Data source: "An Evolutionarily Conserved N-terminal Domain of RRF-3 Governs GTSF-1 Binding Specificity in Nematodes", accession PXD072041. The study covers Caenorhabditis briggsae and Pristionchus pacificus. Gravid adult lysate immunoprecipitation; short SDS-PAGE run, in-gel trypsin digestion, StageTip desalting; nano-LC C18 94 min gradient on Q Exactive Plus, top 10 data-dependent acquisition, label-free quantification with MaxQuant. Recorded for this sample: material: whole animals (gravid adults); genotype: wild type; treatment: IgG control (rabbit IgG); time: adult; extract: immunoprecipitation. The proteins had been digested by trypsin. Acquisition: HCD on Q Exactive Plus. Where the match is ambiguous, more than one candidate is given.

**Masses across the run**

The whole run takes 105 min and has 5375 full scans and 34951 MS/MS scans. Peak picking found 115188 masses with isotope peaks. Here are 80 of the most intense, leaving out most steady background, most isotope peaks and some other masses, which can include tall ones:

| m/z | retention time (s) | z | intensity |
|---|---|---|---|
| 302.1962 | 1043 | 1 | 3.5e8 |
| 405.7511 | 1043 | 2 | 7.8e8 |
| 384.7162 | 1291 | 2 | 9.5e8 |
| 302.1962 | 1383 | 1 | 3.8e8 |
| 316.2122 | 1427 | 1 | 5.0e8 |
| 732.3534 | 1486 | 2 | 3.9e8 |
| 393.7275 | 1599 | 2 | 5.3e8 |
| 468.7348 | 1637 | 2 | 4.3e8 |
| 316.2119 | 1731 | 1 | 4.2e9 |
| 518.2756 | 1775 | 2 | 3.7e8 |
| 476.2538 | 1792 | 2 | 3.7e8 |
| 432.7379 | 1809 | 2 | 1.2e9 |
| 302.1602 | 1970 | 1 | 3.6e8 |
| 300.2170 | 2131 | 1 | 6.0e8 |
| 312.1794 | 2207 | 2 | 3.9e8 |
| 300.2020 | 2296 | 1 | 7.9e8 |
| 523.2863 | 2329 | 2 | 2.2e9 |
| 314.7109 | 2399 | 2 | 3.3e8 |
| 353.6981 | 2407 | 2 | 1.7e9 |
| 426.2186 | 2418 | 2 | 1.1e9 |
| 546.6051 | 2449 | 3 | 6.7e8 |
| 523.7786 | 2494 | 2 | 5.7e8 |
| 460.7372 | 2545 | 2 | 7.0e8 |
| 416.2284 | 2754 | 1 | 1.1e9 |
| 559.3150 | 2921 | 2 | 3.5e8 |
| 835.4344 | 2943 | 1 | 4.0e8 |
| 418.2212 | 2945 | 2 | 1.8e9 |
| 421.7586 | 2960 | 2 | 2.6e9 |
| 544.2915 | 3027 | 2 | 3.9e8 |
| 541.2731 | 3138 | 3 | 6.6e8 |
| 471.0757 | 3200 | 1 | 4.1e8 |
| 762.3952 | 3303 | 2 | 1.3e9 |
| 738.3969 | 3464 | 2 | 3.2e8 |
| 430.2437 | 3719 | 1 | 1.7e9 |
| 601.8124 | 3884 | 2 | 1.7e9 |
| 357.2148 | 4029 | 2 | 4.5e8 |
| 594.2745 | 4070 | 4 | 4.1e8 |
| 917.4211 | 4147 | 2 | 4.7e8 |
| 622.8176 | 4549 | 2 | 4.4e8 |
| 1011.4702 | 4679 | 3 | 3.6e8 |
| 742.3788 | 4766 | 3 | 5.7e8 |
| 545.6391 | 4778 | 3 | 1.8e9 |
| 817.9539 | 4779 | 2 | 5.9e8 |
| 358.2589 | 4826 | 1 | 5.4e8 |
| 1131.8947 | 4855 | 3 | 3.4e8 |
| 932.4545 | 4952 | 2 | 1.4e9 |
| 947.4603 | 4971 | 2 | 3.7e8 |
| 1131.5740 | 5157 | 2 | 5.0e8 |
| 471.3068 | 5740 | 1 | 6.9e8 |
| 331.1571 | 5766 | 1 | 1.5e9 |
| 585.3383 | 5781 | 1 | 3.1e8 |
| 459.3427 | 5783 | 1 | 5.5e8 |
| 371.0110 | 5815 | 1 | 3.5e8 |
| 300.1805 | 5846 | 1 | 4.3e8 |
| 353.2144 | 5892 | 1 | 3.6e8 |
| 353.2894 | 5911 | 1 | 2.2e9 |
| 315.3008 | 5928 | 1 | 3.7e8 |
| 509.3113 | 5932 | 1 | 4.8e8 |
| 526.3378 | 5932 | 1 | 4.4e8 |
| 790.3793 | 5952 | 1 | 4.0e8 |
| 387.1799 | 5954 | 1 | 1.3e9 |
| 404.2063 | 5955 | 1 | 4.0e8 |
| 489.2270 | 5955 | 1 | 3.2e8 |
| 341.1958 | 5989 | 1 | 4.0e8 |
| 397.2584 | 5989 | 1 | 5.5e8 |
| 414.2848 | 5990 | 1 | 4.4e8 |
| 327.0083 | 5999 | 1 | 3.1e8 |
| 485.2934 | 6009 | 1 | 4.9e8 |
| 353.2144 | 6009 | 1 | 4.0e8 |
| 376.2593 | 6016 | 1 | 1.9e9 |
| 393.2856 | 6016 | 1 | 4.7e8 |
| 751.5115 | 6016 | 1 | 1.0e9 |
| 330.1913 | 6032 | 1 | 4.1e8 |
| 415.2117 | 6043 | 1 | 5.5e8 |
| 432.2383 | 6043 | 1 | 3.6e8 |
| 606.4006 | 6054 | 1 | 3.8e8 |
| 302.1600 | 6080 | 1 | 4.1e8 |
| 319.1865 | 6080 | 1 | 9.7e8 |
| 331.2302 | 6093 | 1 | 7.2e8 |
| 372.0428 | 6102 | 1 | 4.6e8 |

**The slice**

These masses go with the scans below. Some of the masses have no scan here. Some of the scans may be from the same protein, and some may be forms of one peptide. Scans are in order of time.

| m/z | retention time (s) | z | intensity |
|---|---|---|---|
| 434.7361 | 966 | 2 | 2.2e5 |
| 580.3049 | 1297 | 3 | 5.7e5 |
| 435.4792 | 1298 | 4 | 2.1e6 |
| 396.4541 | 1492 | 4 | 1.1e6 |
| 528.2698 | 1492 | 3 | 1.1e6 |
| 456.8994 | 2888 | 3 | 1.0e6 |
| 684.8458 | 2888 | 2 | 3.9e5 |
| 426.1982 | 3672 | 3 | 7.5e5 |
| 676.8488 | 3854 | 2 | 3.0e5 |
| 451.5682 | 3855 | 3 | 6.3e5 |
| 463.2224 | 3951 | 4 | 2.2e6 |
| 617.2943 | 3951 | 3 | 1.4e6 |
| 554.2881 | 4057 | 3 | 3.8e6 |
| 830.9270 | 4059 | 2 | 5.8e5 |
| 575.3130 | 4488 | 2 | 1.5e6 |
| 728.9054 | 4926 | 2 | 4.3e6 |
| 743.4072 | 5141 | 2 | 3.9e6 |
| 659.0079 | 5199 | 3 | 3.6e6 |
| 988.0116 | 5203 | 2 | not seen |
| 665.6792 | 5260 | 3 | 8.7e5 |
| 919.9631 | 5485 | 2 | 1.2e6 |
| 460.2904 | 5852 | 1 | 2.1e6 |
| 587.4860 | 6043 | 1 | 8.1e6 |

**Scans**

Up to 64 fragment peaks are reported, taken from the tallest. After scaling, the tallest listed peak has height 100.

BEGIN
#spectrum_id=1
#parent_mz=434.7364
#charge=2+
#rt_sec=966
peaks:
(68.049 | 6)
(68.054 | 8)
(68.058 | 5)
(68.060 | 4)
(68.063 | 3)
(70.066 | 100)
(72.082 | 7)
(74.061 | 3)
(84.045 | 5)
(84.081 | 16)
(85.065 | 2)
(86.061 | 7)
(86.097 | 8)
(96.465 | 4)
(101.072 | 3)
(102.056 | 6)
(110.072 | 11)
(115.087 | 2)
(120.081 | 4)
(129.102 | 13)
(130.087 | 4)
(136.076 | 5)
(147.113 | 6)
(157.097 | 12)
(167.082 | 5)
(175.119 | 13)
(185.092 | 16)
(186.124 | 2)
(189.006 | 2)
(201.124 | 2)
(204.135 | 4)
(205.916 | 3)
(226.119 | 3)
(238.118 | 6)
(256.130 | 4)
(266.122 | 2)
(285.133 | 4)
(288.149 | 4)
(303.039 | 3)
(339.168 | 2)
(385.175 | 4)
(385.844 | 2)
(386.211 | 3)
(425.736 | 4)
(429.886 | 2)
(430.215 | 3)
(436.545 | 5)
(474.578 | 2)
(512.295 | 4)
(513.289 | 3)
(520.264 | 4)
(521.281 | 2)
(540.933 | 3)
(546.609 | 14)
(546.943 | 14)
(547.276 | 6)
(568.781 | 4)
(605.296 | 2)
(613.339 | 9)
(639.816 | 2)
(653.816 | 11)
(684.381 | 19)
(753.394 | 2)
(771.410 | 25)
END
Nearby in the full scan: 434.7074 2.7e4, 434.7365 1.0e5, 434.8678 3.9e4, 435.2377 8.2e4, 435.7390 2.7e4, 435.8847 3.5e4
Assignments:
  175.119 y1 +R
  512.295 y4 +SIH
  613.339 y5 +T
  684.381 y6 +A
  771.410 y7 +S
  386.211 y7^2
  185.092 b2 +PS
  256.130 b3 +A
  167.082 b2-H2O
  238.118 b3-H2O
  339.168 b4-H2O
  157.097 a2
  425.736 p-H2O^2
  201.124 internal-SI
  70.066 imm P
  74.061 imm T
  86.097 imm L/I
  110.072 imm H
Assignment: PSATSIHR
Certainty: 0.98
From: Acetyl-CoA carboxylase (WBGene00095227, A0A2A6CU41, Pristionchus pacificus)

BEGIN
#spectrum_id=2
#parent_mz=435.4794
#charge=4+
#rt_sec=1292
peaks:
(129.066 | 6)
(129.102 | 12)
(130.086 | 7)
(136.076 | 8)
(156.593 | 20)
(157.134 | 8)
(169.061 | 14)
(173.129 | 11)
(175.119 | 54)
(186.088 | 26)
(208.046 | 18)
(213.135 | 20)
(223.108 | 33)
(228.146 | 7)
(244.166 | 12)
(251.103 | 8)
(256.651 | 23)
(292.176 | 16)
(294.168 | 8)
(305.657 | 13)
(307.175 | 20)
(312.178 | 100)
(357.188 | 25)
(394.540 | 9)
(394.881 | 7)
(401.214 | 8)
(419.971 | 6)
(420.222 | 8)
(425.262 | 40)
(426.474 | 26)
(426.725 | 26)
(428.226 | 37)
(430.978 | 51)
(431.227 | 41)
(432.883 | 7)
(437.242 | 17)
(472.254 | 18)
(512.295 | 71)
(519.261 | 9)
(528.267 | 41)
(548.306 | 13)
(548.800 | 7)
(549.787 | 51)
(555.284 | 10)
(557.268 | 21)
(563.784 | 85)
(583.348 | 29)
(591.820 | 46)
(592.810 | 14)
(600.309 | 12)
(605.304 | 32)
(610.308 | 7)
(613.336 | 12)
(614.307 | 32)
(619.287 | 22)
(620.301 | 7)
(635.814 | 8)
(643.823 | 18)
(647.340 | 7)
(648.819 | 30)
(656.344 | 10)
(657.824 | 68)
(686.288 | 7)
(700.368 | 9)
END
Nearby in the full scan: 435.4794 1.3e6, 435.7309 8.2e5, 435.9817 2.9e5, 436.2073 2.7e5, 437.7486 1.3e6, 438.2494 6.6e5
Against scan 1, this peptide measures about 870.43 Da heavier. Shared peaks include scan 1's y1, y4 and y5.
Assignments:
  175.119 y1 +R
  312.178 y2 +H
  156.593 y2^2
  425.262 y3 +I
  213.135 y3^2
  512.295 y4 +S
  256.651 y4^2
  613.336 y5 +T
  307.175 y5^2
  548.306 y10^2
  591.820 y11^2 +S
  394.881 y11^3
  656.344 y12^2 +E
  228.146 b2 +RA
  357.188 b3 +E
  428.226 b4 +A
  557.268 b5 +E
  528.267 b10^2
  563.784 b11^2 +A
  614.307 b12^2 +T
  657.824 b13^2 +S
  294.168 y2-H2O
  647.340 y12-H2O^2
  519.261 b10-H2O^2
  605.304 b12-H2O^2
  648.819 b13-H2O^2
  430.978 p-H2O^4
  431.227 p-NH3^4
Assignment: RAEAESARPSATSIHR
Certainty: 0.99
From: Acetyl-CoA carboxylase (WBGene00095227, A0A2A6CU41, Pristionchus pacificus)

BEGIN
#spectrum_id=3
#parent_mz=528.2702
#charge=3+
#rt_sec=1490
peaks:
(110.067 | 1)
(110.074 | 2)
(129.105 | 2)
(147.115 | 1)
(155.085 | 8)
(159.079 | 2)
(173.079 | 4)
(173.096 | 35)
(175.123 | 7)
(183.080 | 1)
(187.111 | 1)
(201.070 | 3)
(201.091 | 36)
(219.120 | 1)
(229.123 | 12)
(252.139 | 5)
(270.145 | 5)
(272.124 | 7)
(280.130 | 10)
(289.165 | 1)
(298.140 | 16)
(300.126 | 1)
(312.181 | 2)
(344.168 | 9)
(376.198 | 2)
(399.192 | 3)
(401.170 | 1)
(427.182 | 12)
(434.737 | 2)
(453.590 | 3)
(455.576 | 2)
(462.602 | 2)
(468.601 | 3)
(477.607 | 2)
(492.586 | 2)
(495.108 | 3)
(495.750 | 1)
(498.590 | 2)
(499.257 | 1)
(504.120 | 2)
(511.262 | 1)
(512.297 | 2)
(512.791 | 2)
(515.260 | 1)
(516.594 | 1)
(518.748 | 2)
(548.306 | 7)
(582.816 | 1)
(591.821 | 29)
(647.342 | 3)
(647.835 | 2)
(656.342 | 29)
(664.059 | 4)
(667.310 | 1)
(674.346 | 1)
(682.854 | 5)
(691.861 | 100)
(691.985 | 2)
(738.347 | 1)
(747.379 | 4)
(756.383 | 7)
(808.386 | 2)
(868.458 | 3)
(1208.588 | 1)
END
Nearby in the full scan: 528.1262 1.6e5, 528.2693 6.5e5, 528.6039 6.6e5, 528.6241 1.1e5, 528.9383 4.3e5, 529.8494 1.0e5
Compared with scan 2, this peptide measures about 156.10 Da lighter. Shared peaks include scan 2's y2, y4, y10^2, y11^2 and y12^2. Moved by the same mass: scan 2's b4 to 272.124 (b3 here), b5 to 401.170 (b4 here).
Assignments:
  312.181 y2 +HR
  512.297 y4 +SI
  868.458 y8
  434.737 y8^2
  512.791 y9^2 +R
  548.306 y10^2 +A
  591.821 y11^2 +S
  656.342 y12^2 +E
  691.861 y13^2 +A
  756.383 y14^2 +E
  272.124 b3 +AEA
  401.170 b4 +E
  582.816 y11-H2O^2
  647.342 y12-H2O^2
  647.835 y12-NH3^2
  682.854 y13-H2O^2
  747.379 y14-H2O^2
  183.080 b2-H2O
Assignment: AEAESARPSATSIHR
Certainty: 0.99
From: Acetyl-CoA carboxylase (WBGene00095227, A0A2A6CU41, Pristionchus pacificus)

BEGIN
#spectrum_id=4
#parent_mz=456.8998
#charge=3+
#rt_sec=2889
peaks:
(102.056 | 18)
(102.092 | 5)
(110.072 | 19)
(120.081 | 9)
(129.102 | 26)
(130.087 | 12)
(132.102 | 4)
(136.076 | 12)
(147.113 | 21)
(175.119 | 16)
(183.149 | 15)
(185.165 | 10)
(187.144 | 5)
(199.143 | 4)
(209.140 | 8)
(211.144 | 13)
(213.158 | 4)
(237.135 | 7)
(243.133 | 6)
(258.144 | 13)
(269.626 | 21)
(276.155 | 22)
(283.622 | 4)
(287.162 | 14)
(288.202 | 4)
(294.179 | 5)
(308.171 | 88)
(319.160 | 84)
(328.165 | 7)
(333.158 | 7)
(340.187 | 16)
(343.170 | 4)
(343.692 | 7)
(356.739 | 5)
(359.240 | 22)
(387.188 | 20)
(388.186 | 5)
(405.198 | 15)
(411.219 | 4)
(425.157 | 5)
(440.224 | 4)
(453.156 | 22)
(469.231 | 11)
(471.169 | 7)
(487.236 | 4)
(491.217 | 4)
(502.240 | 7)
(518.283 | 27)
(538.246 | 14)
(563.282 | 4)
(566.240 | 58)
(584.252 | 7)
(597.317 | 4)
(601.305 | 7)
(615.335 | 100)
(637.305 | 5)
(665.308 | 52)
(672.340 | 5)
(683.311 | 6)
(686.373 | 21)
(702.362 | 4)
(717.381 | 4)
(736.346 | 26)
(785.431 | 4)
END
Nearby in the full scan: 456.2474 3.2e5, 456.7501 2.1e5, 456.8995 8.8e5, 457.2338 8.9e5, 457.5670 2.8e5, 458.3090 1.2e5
Assignments:
  147.113 y1 +K
  276.155 y2 +E
  405.198 y3 +E
  518.283 y4 +L
  615.335 y5 +P
  308.171 y5^2
  686.373 y6 +A
  343.692 y6^2
  471.169 b4
  584.252 b5 +L
  129.102 y1-H2O
  130.087 y1-NH3
  258.144 y2-H2O
  387.188 y3-H2O
  453.156 b4-H2O
  566.240 b5-H2O
  283.622 b5-H2O^2
  665.308 b6-H2O
  333.158 b6-H2O^2
  736.346 b7-H2O
  102.056 a1
  183.149 internal-PL-CO
  185.165 internal-LV-CO
  211.144 internal-PL
  213.158 internal-LV
  243.133 internal-LE
  340.187 internal-PLE
  469.231 internal-PLEE
  110.072 imm H
Assignment: EGM(+15.99)HLVAPLEEK
Certainty: 0.99
From: Acetyl-CoA carboxylase (WBGene00095227, A0A2A6CU41, Pristionchus pacificus)

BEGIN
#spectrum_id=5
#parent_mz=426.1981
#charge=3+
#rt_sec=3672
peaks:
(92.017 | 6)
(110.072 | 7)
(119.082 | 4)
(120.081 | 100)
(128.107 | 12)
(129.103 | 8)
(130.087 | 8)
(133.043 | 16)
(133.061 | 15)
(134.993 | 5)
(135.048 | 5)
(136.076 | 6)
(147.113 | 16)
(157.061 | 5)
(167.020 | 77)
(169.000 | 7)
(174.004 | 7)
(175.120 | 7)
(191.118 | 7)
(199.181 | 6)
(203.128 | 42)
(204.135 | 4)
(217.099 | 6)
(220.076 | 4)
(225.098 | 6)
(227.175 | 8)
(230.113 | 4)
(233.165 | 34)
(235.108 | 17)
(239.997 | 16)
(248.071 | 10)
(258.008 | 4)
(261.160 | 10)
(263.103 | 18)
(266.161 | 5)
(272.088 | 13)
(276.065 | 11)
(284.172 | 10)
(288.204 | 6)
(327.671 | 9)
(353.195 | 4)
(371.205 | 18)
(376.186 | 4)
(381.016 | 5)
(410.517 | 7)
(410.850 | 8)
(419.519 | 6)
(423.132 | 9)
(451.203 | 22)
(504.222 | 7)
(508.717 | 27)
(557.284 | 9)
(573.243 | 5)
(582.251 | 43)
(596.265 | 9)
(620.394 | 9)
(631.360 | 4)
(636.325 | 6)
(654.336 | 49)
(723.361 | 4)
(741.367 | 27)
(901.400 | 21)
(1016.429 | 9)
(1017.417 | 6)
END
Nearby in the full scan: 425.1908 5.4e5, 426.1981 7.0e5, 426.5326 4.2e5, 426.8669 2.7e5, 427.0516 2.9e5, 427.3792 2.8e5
Assignments:
  147.113 y1 +K
  284.172 y2 +H
  371.205 y3 +S
  557.284 y4 +W
  654.336 y5 +P
  327.671 y5^2
  741.367 y6 +S
  901.400 y7 +C(+57.02)
  451.203 y7^2
  1016.429 y8 +D
  508.717 y8^2
  582.251 y9^2 +F
  261.160 b2 +IF
  376.186 b3 +D
  129.103 y1-H2O
  130.087 y1-NH3
  266.161 y2-H2O
  353.195 y3-H2O
  636.325 y5-H2O
  723.361 y6-H2O
  573.243 y9-H2O^2
  233.165 a2
  220.076 internal-C(+57.02)S-CO
  225.098 internal-SH
  235.108 internal-FD-CO
  248.071 internal-C(+57.02)S
  263.103 internal-FD
  276.065 internal-DC(+57.02)
  423.132 internal-FDC(+57.02)
  110.072 imm H
  120.081 imm F
  133.043 imm C(cam)
Assignment: IFDC(+57.02)SPWSHK
Certainty: 0.99
From: Acetyl-CoA carboxylase (WBGene00095227, A0A2A6CU41, Pristionchus pacificus)

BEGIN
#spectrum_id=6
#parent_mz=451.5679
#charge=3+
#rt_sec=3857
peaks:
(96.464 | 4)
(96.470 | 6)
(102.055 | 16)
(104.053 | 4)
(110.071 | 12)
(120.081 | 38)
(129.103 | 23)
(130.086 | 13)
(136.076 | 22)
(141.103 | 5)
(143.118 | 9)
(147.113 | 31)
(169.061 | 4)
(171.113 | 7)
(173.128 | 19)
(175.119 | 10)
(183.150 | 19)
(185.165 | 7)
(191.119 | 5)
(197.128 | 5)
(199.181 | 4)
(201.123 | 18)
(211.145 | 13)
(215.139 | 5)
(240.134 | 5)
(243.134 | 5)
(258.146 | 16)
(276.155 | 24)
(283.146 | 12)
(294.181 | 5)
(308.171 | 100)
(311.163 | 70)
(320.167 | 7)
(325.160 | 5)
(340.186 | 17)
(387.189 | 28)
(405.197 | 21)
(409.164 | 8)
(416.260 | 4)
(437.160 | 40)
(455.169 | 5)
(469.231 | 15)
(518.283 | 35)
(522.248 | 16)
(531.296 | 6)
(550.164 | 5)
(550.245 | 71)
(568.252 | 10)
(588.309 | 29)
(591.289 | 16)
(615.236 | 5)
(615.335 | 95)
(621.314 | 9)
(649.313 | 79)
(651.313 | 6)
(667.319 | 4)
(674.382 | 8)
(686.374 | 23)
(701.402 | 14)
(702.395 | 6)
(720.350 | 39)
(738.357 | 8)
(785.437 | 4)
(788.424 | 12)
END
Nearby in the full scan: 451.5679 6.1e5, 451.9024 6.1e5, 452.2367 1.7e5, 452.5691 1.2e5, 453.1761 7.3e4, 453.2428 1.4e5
Relative to scan 4, the neutral mass is about 16.00 Da lighter. Recurring here: scan 4's y1, y2, y3, y4, y5, y5^2 and y6. Shifted by that mass: scan 4's b4 to 455.169, b5 to 568.252.
Assignments:
  147.113 y1 +K
  276.155 y2 +E
  405.197 y3 +E
  518.283 y4 +L
  615.335 y5 +P
  308.171 y5^2
  686.374 y6 +A
  785.437 y7 +V
  455.169 b4
  568.252 b5 +L
  667.319 b6 +V
  738.357 b7 +A
  129.103 y1-H2O
  130.086 y1-NH3
  258.146 y2-H2O
  387.189 y3-H2O
  169.061 b2-H2O
  437.160 b4-H2O
  550.245 b5-H2O
  649.313 b6-H2O
  325.160 b6-H2O^2
  720.350 b7-H2O
  102.055 a1
  143.118 internal-VA-CO
  171.113 internal-VA
  183.150 internal-PL-CO
  211.145 internal-PL
  215.139 internal-LE-CO
  243.134 internal-LE
  340.186 internal-PLE
  469.231 internal-PLEE
  104.053 imm M
  110.071 imm H
Assignment: EGMHLVAPLEEK
Certainty: 0.99
From: Acetyl-CoA carboxylase (WBGene00095227, A0A2A6CU41, Pristionchus pacificus)

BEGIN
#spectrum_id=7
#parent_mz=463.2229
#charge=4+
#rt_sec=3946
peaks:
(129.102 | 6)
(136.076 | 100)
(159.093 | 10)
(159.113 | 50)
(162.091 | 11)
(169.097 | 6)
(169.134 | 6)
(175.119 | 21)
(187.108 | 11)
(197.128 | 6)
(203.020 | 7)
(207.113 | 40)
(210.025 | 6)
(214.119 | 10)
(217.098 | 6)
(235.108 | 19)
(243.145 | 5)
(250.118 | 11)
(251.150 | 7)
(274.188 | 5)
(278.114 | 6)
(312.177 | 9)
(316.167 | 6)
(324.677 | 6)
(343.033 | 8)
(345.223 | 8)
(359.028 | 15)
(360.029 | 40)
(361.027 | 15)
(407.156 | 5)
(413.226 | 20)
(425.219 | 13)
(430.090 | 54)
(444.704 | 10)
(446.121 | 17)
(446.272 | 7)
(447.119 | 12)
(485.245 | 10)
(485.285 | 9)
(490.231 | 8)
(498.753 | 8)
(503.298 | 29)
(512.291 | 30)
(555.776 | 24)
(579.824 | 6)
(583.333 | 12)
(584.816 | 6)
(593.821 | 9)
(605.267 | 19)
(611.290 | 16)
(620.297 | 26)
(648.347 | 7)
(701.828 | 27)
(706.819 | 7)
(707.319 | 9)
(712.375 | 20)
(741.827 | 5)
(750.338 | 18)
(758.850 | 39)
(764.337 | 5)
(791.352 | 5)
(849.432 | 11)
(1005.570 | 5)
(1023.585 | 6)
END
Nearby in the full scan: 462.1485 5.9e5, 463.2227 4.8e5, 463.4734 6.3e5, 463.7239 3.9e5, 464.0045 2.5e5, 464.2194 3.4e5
Assignments:
  175.119 y1 +R
  312.177 y2 +H
  413.226 y3 +T
  207.113 y3^2
  512.291 y4 +V
  583.333 y5 +A
  712.375 y6 +E
  849.432 y7 +H
  425.219 y7^2
  498.753 y8^2 +F
  555.776 y9^2 +N
  620.297 y10^2 +E
  701.828 y11^2 +Y
  758.850 y12^2 +N
  235.108 b2 +FS
  750.338 y12-NH3^2
  217.098 b2-H2O
  316.167 b3-H2O
  159.113 internal-SV-CO
  169.097 internal-SV-H2O
  187.108 internal-SV
  214.119 internal-VN
  250.118 internal-NY-CO
  278.114 internal-NY
  407.156 internal-NYE
  136.076 imm Y
Assignment: FSVNYENFHEAVTHR
Certainty: 0.99
From: Acetyl-CoA carboxylase (WBGene00095227, A0A2A6CU41, Pristionchus pacificus)

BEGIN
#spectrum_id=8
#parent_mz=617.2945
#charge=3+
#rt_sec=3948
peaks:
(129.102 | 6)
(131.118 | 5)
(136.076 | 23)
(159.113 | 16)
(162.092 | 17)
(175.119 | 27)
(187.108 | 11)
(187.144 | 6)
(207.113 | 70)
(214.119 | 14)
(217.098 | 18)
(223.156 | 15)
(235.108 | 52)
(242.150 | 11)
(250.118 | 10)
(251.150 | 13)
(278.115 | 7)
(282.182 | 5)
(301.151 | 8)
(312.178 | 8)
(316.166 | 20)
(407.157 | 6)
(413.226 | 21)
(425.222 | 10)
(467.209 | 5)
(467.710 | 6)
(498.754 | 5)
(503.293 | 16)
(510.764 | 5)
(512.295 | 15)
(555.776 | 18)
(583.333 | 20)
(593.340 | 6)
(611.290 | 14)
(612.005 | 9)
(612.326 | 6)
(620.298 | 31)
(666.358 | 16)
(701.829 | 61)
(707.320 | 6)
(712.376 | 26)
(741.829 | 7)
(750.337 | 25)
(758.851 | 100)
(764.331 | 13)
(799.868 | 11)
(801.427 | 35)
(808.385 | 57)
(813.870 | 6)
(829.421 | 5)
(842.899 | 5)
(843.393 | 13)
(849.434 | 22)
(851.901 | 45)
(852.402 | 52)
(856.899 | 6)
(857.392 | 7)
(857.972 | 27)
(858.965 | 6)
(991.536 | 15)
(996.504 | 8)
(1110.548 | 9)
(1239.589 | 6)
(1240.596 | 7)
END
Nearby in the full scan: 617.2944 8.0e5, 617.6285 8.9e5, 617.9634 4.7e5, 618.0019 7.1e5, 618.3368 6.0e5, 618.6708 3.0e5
Same neutral mass as scan 7, at another charge and at about the same time. Recurring here: that scan's y6, y7, y7^2, y8^2, y9^2, y10^2, y11^2 and y12^2.
Assignments:
  175.119 y1 +R
  312.178 y2 +H
  413.226 y3 +T
  512.295 y4 +V
  583.333 y5 +A
  712.376 y6 +E
  849.434 y7 +H
  425.222 y7^2
  996.504 y8 +F
  498.754 y8^2
  1110.548 y9 +N
  555.776 y9^2
  1239.589 y10 +E
  620.298 y10^2
  701.829 y11^2 +Y
  758.851 y12^2 +N
  808.385 y13^2 +V
  851.901 y14^2 +S
  235.108 b2 +FS
  750.337 y12-NH3^2
  799.868 y13-NH3^2
  842.899 y14-H2O^2
  843.393 y14-NH3^2
  217.098 b2-H2O
  316.166 b3-H2O
  159.113 internal-SV-CO
  187.108 internal-SV
  214.119 internal-VN
  250.118 internal-NY-CO
  278.115 internal-NY
  301.151 internal-SVN
  407.157 internal-NYE
  136.076 imm Y
  852.402 y14^2+i
  1240.596 y10+i
Assignment: FSVNYENFHEAVTHR
Certainty: 0.99
From: Acetyl-CoA carboxylase (WBGene00095227, A0A2A6CU41, Pristionchus pacificus)

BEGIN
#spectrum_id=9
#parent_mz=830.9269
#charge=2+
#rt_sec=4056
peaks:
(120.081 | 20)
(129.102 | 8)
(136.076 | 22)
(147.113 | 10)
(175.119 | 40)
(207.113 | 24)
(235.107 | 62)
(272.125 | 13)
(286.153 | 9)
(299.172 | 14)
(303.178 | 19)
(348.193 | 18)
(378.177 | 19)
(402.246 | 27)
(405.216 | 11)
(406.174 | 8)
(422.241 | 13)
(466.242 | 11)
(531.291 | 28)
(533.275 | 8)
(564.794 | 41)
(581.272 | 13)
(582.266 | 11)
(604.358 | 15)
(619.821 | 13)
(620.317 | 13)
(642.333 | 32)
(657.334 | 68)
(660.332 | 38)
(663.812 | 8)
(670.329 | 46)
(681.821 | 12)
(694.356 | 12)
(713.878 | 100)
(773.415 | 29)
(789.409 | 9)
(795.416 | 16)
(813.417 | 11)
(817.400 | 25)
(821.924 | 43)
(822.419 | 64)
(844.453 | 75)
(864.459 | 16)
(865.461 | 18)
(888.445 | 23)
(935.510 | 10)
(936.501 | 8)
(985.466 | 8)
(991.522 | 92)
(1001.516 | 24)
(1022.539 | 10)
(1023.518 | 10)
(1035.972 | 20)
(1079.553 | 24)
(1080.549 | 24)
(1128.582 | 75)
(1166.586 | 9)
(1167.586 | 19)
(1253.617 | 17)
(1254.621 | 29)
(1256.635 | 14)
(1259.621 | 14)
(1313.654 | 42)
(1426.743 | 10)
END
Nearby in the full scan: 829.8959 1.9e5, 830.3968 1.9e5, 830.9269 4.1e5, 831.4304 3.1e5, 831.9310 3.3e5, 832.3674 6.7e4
Assignments:
  175.119 y1 +R
  303.178 y2 +Q
  402.246 y3 +V
  531.291 y4 +E
  660.332 y5 +E
  773.415 y6 +I
  844.453 y7 +A
  991.522 y8 +F
  1128.582 y9 +H
  564.794 y9^2
  1256.635 y10 +Q
  1313.654 y11 +G
  657.334 y11^2
  1426.743 y12 +I
  713.878 y12^2
  795.416 y13^2 +Y
  235.107 b2 +AY
  348.193 b3 +I
  405.216 b4 +G
  533.275 b5 +Q
  670.329 b6 +H
  817.400 b7 +F
  888.445 b8 +A
  1001.516 b9 +I
  1259.621 b11 +EE
  286.153 y2-NH3
  619.821 y10-H2O^2
  620.317 y10-NH3^2
  207.113 a2
  642.333 a6
  789.409 a7
  821.924 p-H2O^2
  822.419 p-NH3^2
  299.172 internal-IGQ
  120.081 imm F
  136.076 imm Y
Assignment: AYIGQHFAIEEVQR
Certainty: 0.99
From: Acetyl-CoA carboxylase (WBGene00095227, A0A2A6CU41, Pristionchus pacificus)

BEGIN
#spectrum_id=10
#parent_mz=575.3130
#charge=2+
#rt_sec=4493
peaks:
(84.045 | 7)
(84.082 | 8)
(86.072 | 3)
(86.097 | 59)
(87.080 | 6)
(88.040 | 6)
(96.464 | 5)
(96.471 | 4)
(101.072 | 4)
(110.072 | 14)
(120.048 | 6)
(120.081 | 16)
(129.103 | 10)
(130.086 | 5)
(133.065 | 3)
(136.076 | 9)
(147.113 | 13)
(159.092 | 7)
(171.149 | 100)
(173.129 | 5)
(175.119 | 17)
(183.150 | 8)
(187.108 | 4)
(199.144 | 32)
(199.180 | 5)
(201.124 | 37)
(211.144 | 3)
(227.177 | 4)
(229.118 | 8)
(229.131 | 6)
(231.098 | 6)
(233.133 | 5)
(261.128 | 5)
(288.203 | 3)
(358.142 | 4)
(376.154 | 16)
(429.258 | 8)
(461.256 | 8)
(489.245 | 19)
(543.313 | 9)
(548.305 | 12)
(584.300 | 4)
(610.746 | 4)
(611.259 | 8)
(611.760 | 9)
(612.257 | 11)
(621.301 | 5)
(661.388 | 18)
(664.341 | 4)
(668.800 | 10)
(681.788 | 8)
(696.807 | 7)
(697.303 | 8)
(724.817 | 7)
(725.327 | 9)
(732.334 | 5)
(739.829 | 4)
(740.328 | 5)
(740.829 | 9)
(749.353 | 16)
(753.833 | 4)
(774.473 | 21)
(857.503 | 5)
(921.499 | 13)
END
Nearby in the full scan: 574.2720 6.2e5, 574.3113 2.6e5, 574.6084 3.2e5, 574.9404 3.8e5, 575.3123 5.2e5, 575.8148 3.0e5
Assignments:
  147.113 y1 +K
  548.305 y5
  661.388 y6 +L
  774.473 y7 +L
  921.499 y8 +M(+15.99)
  461.256 y8^2
  229.118 b2 +DL
  376.154 b3 +M(+15.99)
  489.245 b4 +L
  129.103 y1-H2O
  130.086 y1-NH3
  429.258 y8-CH4SO^2
  358.142 b3-H2O
  88.040 a1
  201.124 a2
  543.313 p-CH4SO^2
  84.082 imm K-NH3
  86.097 imm L/I
Assignment: DLM(+15.99)LLNSTVK
Certainty: 0.99
From: Acetyl-CoA carboxylase (WBGene00095227, A0A2A6CU41, Pristionchus pacificus)

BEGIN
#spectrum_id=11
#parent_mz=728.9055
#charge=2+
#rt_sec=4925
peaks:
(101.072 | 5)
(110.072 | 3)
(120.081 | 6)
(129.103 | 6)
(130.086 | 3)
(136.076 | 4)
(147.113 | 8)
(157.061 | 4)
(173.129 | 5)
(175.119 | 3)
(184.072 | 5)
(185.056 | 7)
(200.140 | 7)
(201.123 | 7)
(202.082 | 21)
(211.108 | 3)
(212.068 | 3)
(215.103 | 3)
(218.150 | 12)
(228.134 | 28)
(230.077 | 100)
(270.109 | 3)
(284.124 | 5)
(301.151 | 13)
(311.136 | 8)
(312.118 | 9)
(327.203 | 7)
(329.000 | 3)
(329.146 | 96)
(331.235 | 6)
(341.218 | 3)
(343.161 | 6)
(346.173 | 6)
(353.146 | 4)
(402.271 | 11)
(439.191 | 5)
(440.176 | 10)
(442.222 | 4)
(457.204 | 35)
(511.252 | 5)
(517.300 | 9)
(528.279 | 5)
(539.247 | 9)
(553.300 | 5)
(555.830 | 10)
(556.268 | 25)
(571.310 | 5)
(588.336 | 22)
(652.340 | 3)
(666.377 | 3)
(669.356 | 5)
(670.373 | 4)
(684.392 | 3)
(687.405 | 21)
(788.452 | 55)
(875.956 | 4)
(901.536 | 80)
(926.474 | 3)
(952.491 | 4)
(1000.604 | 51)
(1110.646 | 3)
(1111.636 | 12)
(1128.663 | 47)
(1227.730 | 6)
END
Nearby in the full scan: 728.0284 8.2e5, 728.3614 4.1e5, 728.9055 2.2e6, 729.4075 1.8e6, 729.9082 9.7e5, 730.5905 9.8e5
Assignments:
  147.113 y1 +K
  218.150 y2 +A
  331.235 y3 +I
  402.271 y4 +A
  517.300 y5 +D
  588.336 y6 +A
  687.405 y7 +V
  788.452 y8 +T
  901.536 y9 +L
  1000.604 y10 +V
  1128.663 y11 +Q
  1227.730 y12 +V
  230.077 b2 +ND
  329.146 b3 +V
  457.204 b4 +Q
  556.268 b5 +V
  669.356 b6 +L
  129.103 y1-H2O
  130.086 y1-NH3
  200.140 y2-H2O
  201.123 y2-NH3
  571.310 y6-NH3
  670.373 y7-NH3
  1110.646 y11-H2O
  1111.636 y11-NH3
  555.830 y11-H2O^2
  212.068 b2-H2O
  311.136 b3-H2O
  312.118 b3-NH3
  439.191 b4-H2O
  440.176 b4-NH3
  539.247 b5-NH3
  202.082 a2
  301.151 a3
  528.279 a5
  215.103 internal-DV
  228.134 internal-VQ
  327.203 internal-VQV
  341.218 internal-QVL
  343.161 internal-DVQ
  101.072 imm Q
Assignment: NDVQVLTVADAIAK
Certainty: 0.99
From: Acetyl-CoA carboxylase (WBGene00095227, A0A2A6CU41, Pristionchus pacificus)

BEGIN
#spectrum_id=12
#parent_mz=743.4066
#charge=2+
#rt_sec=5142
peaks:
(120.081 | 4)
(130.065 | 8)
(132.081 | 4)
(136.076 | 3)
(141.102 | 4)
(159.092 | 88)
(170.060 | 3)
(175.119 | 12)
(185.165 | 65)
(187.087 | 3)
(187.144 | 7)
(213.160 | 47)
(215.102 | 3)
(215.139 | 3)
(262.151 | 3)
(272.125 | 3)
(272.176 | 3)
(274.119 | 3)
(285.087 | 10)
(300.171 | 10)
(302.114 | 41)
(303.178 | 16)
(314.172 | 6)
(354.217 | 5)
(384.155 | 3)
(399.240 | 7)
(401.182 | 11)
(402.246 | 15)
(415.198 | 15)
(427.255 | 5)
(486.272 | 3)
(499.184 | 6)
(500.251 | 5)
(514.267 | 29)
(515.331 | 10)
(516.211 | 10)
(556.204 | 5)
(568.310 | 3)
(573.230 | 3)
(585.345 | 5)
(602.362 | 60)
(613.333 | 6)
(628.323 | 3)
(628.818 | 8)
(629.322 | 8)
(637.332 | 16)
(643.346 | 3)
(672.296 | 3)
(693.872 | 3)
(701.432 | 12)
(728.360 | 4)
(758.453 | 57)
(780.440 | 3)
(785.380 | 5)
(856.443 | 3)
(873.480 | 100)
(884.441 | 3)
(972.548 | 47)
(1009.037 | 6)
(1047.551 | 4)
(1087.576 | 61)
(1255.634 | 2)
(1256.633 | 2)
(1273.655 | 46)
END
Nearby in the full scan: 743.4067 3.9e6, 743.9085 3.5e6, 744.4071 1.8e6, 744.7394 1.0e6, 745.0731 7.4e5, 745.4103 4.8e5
Assignments:
  175.119 y1 +R
  303.178 y2 +Q
  402.246 y3 +V
  515.331 y4 +L
  602.362 y5 +S
  701.432 y6 +V
  758.453 y7 +G
  873.480 y8 +D
  972.548 y9 +V
  1087.576 y10 +D
  1273.655 y11 +W
  637.332 y11^2
  693.872 y12^2 +L
  213.160 b2 +VL
  399.240 b3 +W
  514.267 b4 +D
  613.333 b5 +V
  728.360 b6 +D
  785.380 b7 +G
  1255.634 y11-H2O
  1256.633 y11-NH3
  628.323 y11-H2O^2
  628.818 y11-NH3^2
  185.165 a2
  486.272 a4
  585.345 a5
  215.102 internal-DV
  272.125 internal-VDG
  272.176 internal-LW-CO
  274.119 internal-WD-CO
  300.171 internal-LW
  302.114 internal-WD
  401.182 internal-WDV
  415.198 internal-LWD
  516.211 internal-WDVD
  159.092 imm W
  629.322 y11-NH3^2+i
Assignment: VLWDVDGVSLVQR
Certainty: 0.99
From: Acetyl-CoA carboxylase (WBGene00095227, A0A2A6CU41, Pristionchus pacificus)

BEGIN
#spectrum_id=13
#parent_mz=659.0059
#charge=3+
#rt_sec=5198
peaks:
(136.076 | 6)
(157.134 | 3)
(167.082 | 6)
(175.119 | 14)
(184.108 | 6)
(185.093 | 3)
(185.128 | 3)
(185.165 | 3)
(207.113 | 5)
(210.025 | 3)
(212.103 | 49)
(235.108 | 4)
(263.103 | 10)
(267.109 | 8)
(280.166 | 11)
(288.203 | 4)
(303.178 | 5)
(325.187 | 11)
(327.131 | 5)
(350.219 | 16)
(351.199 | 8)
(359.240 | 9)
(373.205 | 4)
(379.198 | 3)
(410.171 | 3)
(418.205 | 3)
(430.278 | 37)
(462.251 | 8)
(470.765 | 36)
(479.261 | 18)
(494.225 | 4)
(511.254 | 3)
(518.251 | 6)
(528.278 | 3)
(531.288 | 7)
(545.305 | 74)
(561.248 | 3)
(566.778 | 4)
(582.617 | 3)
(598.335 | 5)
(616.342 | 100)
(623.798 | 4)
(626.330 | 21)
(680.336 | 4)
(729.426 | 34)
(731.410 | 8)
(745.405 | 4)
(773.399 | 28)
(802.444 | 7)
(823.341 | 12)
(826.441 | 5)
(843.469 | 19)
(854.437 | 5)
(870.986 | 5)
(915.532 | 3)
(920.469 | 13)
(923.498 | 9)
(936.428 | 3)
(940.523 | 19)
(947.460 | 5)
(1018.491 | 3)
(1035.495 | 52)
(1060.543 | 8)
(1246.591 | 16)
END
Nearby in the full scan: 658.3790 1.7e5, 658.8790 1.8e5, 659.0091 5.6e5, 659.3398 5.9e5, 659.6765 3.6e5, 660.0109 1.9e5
Assignments:
  175.119 y1 +R
  288.203 y2 +I
  359.240 y3 +A
  430.278 y4 +A
  545.305 y5 +D
  616.342 y6 +A
  729.426 y7 +L
  843.469 y8 +N
  940.523 y9 +P
  470.765 y9^2
  528.278 y10^2 +D
  350.219 b3 +VIH
  479.261 b4 +E
  626.330 b5 +F
  773.399 b6 +F
  920.469 b7 +F
  1035.495 b8 +D
  518.251 b8^2
  566.778 b9^2 +P
  1246.591 b10 +N
  623.798 b10^2
  680.336 b11^2 +L
  598.335 y6-H2O
  826.441 y8-NH3
  923.498 y9-NH3
  462.251 y9-NH3^2
  185.165 a2
  745.405 a6
  157.134 internal-LA-CO
  184.108 internal-PN-CO
  185.128 internal-LA
  212.103 internal-PN
  235.108 internal-FD-CO
  263.103 internal-FD
  267.109 internal-HE
  325.187 internal-PNL
  327.131 internal-DPN
  410.171 internal-FFD
  511.254 internal-PNLAD
  561.248 internal-HEFF
Assignment: VIHEFFFDPNLADAAIR
Certainty: 0.99
From: Acetyl-CoA carboxylase (WBGene00095227, A0A2A6CU41, Pristionchus pacificus)

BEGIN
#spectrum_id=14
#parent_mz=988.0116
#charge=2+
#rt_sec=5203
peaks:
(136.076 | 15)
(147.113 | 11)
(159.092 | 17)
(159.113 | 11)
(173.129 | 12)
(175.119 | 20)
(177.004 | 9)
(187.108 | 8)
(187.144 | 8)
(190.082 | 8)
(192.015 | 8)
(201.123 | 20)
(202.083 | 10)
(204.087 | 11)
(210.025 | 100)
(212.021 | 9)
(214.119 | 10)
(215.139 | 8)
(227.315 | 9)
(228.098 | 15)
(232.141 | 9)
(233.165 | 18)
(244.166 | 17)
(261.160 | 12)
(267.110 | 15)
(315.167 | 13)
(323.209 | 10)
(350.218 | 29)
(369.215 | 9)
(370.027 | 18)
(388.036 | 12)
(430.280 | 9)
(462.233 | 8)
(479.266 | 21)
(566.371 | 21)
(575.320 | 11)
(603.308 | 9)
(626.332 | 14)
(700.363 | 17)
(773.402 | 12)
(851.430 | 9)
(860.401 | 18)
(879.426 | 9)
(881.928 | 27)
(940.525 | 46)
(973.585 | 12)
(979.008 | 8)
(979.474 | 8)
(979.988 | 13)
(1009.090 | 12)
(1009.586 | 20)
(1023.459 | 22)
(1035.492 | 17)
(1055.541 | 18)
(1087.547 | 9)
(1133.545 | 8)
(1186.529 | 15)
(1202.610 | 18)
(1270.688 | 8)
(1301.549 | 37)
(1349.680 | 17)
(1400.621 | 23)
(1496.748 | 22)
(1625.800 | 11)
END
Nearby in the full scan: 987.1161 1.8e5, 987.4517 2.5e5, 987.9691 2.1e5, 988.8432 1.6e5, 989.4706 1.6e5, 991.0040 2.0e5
Same neutral mass as scan 13, at another charge and at about the same time. The peaks in common include that scan's b3, b4, b5, b6, b8, y1, y4 and y9.
Assignments:
  175.119 y1 +R
  430.280 y4 +AAI
  940.525 y9
  1055.541 y10 +D
  1202.610 y11 +F
  1349.680 y12 +F
  1496.748 y13 +F
  1625.800 y14 +E
  881.928 y15^2 +H
  350.218 b3 +VIH
  479.266 b4 +E
  626.332 b5 +F
  773.402 b6 +F
  1035.492 b8 +FD
  979.008 p-H2O^2
Assignment: VIHEFFFDPNLADAAIR
Certainty: 0.99
From: Acetyl-CoA carboxylase (WBGene00095227, A0A2A6CU41, Pristionchus pacificus)

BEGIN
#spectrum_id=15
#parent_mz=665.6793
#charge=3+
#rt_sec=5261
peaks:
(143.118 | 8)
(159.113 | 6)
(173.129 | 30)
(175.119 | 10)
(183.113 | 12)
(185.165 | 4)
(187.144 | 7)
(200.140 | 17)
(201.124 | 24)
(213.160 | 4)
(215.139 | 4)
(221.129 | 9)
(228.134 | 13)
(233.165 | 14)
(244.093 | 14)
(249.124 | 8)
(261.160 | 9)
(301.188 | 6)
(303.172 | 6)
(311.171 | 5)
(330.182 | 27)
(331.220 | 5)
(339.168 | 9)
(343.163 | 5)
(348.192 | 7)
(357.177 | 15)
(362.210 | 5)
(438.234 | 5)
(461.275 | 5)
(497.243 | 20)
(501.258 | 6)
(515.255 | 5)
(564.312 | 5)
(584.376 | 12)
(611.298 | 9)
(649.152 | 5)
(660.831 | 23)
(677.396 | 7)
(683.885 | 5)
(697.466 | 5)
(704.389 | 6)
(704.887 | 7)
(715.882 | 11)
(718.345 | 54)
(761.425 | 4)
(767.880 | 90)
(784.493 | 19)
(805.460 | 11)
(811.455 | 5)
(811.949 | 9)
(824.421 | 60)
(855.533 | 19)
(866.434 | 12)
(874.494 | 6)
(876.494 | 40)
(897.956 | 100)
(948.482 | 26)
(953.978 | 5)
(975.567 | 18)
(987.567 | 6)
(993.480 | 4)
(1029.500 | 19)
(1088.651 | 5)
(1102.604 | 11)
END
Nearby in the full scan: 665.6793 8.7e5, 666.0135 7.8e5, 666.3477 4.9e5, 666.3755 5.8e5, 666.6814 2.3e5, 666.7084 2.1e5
Assignments:
  175.119 y1 +R
  331.220 y2 +R
  718.345 y5 +EEE
  993.480 y7 +FQ
  497.243 y7^2
  611.298 y9^2 +ID
  660.831 y10^2 +V
  767.880 y12^2 +VD
  824.421 y13^2 +L
  897.956 y14^2 +F
  948.482 y15^2 +T
  201.124 b2 +VT
  348.192 b3 +F
  461.275 b4 +L
  183.113 b2-H2O
  330.182 b3-H2O
  173.129 a2
  185.165 internal-LV-CO
  213.160 internal-LV
  221.129 internal-TF-CO
  233.165 internal-FL-CO
  249.124 internal-TF
  261.160 internal-FL
  362.210 internal-TFL
Assignment: VTFLVDVIDFQEEERR
Certainty: 0.99
From: Acetyl-CoA carboxylase (WBGene00095227, A0A2A6CU41, Pristionchus pacificus)

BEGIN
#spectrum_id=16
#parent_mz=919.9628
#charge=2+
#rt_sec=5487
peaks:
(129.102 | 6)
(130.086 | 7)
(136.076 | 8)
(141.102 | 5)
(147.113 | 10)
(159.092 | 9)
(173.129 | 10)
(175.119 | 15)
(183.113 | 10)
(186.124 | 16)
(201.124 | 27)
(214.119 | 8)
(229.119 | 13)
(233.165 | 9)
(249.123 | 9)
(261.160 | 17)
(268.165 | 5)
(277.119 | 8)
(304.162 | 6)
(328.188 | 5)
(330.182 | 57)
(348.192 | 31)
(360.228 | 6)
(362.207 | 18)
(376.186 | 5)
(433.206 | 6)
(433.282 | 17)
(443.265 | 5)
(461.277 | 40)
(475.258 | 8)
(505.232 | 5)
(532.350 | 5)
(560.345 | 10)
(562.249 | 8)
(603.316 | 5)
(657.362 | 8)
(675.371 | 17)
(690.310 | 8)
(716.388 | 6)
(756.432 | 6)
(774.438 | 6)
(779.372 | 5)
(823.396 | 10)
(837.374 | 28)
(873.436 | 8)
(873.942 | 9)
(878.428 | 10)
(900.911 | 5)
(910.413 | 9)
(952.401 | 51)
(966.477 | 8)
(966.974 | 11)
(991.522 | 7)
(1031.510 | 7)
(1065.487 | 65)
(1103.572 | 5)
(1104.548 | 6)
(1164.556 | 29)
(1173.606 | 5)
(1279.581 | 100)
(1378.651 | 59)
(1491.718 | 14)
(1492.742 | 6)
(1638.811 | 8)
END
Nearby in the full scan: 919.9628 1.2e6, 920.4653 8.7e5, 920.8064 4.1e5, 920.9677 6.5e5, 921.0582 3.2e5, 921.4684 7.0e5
Relative to scan 15, this peptide measures about 156.11 Da lighter. The peaks in common include scan 15's b2, b3, b4 and y1. Moved by the same mass: scan 15's y5 to 562.249 (y4 here), y7 to 837.374 (y6 here).
Assignments:
  175.119 y1 +R
  304.162 y2 +E
  433.206 y3 +E
  562.249 y4 +E
  690.310 y5 +Q
  837.374 y6 +F
  952.401 y7 +D
  1065.487 y8 +I
  1164.556 y9 +V
  1279.581 y10 +D
  1378.651 y11 +V
  1638.811 y13 +FL
  201.124 b2 +VT
  348.192 b3 +F
  461.277 b4 +L
  560.345 b5 +V
  675.371 b6 +D
  774.438 b7 +V
  183.113 b2-H2O
  330.182 b3-H2O
  443.265 b4-H2O
  657.362 b6-H2O
  756.432 b7-H2O
  173.129 a2
  433.282 a4
  532.350 a5
  229.119 internal-ID
  233.165 internal-FL-CO
  249.123 internal-TF
  261.160 internal-FL
  328.188 internal-LVD
  360.228 internal-FLV
  362.207 internal-TFL
  376.186 internal-IDF
  475.258 internal-FLVD
Assignment: VTFLVDVIDFQEEER
Certainty: 0.99
From: Acetyl-CoA carboxylase (WBGene00095227, A0A2A6CU41, Pristionchus pacificus)

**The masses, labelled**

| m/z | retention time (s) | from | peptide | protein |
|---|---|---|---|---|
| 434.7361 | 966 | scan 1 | PSATSIHR | Acetyl-CoA carboxylase (A0A2A6CU41) |
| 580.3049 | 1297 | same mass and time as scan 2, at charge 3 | RAEAESARPSATSIHR | Acetyl-CoA carboxylase (A0A2A6CU41) |
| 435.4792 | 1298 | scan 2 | RAEAESARPSATSIHR | Acetyl-CoA carboxylase (A0A2A6CU41) |
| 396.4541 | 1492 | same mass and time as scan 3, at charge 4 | AEAESARPSATSIHR | Acetyl-CoA carboxylase (A0A2A6CU41) |
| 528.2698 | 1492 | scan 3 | AEAESARPSATSIHR | Acetyl-CoA carboxylase (A0A2A6CU41) |
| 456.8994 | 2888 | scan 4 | EGM(+15.99)HLVAPLEEK | Acetyl-CoA carboxylase (A0A2A6CU41) |
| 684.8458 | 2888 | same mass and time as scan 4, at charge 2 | EGM(+15.99)HLVAPLEEK | Acetyl-CoA carboxylase (A0A2A6CU41) |
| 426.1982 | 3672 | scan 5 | IFDC(+57.02)SPWSHK | Acetyl-CoA carboxylase (A0A2A6CU41) |
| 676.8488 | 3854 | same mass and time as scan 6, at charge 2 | EGMHLVAPLEEK | Acetyl-CoA carboxylase (A0A2A6CU41) |
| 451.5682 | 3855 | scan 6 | EGMHLVAPLEEK | Acetyl-CoA carboxylase (A0A2A6CU41) |
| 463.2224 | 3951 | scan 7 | FSVNYENFHEAVTHR | Acetyl-CoA carboxylase (A0A2A6CU41) |
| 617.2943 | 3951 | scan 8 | FSVNYENFHEAVTHR | Acetyl-CoA carboxylase (A0A2A6CU41) |
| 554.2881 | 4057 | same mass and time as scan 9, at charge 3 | AYIGQHFAIEEVQR | Acetyl-CoA carboxylase (A0A2A6CU41) |
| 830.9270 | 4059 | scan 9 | AYIGQHFAIEEVQR | Acetyl-CoA carboxylase (A0A2A6CU41) |
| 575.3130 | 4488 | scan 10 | DLM(+15.99)LLNSTVK | Acetyl-CoA carboxylase (A0A2A6CU41) |
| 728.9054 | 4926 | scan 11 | NDVQVLTVADAIAK | Acetyl-CoA carboxylase (A0A2A6CU41) |
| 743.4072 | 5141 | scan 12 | VLWDVDGVSLVQR | Acetyl-CoA carboxylase (A0A2A6CU41) |
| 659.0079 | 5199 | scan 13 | VIHEFFFDPNLADAAIR | Acetyl-CoA carboxylase (A0A2A6CU41) |
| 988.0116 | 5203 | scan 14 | VIHEFFFDPNLADAAIR | Acetyl-CoA carboxylase (A0A2A6CU41) |
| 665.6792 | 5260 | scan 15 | VTFLVDVIDFQEEERR | Acetyl-CoA carboxylase (A0A2A6CU41) |
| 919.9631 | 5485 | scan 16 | VTFLVDVIDFQEEER | Acetyl-CoA carboxylase (A0A2A6CU41) |
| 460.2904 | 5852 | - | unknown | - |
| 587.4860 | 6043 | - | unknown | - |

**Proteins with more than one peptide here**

- Scans 1, 2, 3, 4, 5, 6, 7, 8, 9, 10, 11, 12, 13, 14, 15 and 16: 13 peptides of Acetyl-CoA carboxylase (WBGene00095227, A0A2A6CU41, Pristionchus pacificus). These scans cover residues 1046-1057, 1076-1085, 1093-1119, 1138-1178, 1215-1229 and 1255-1285 of its 2202 residues.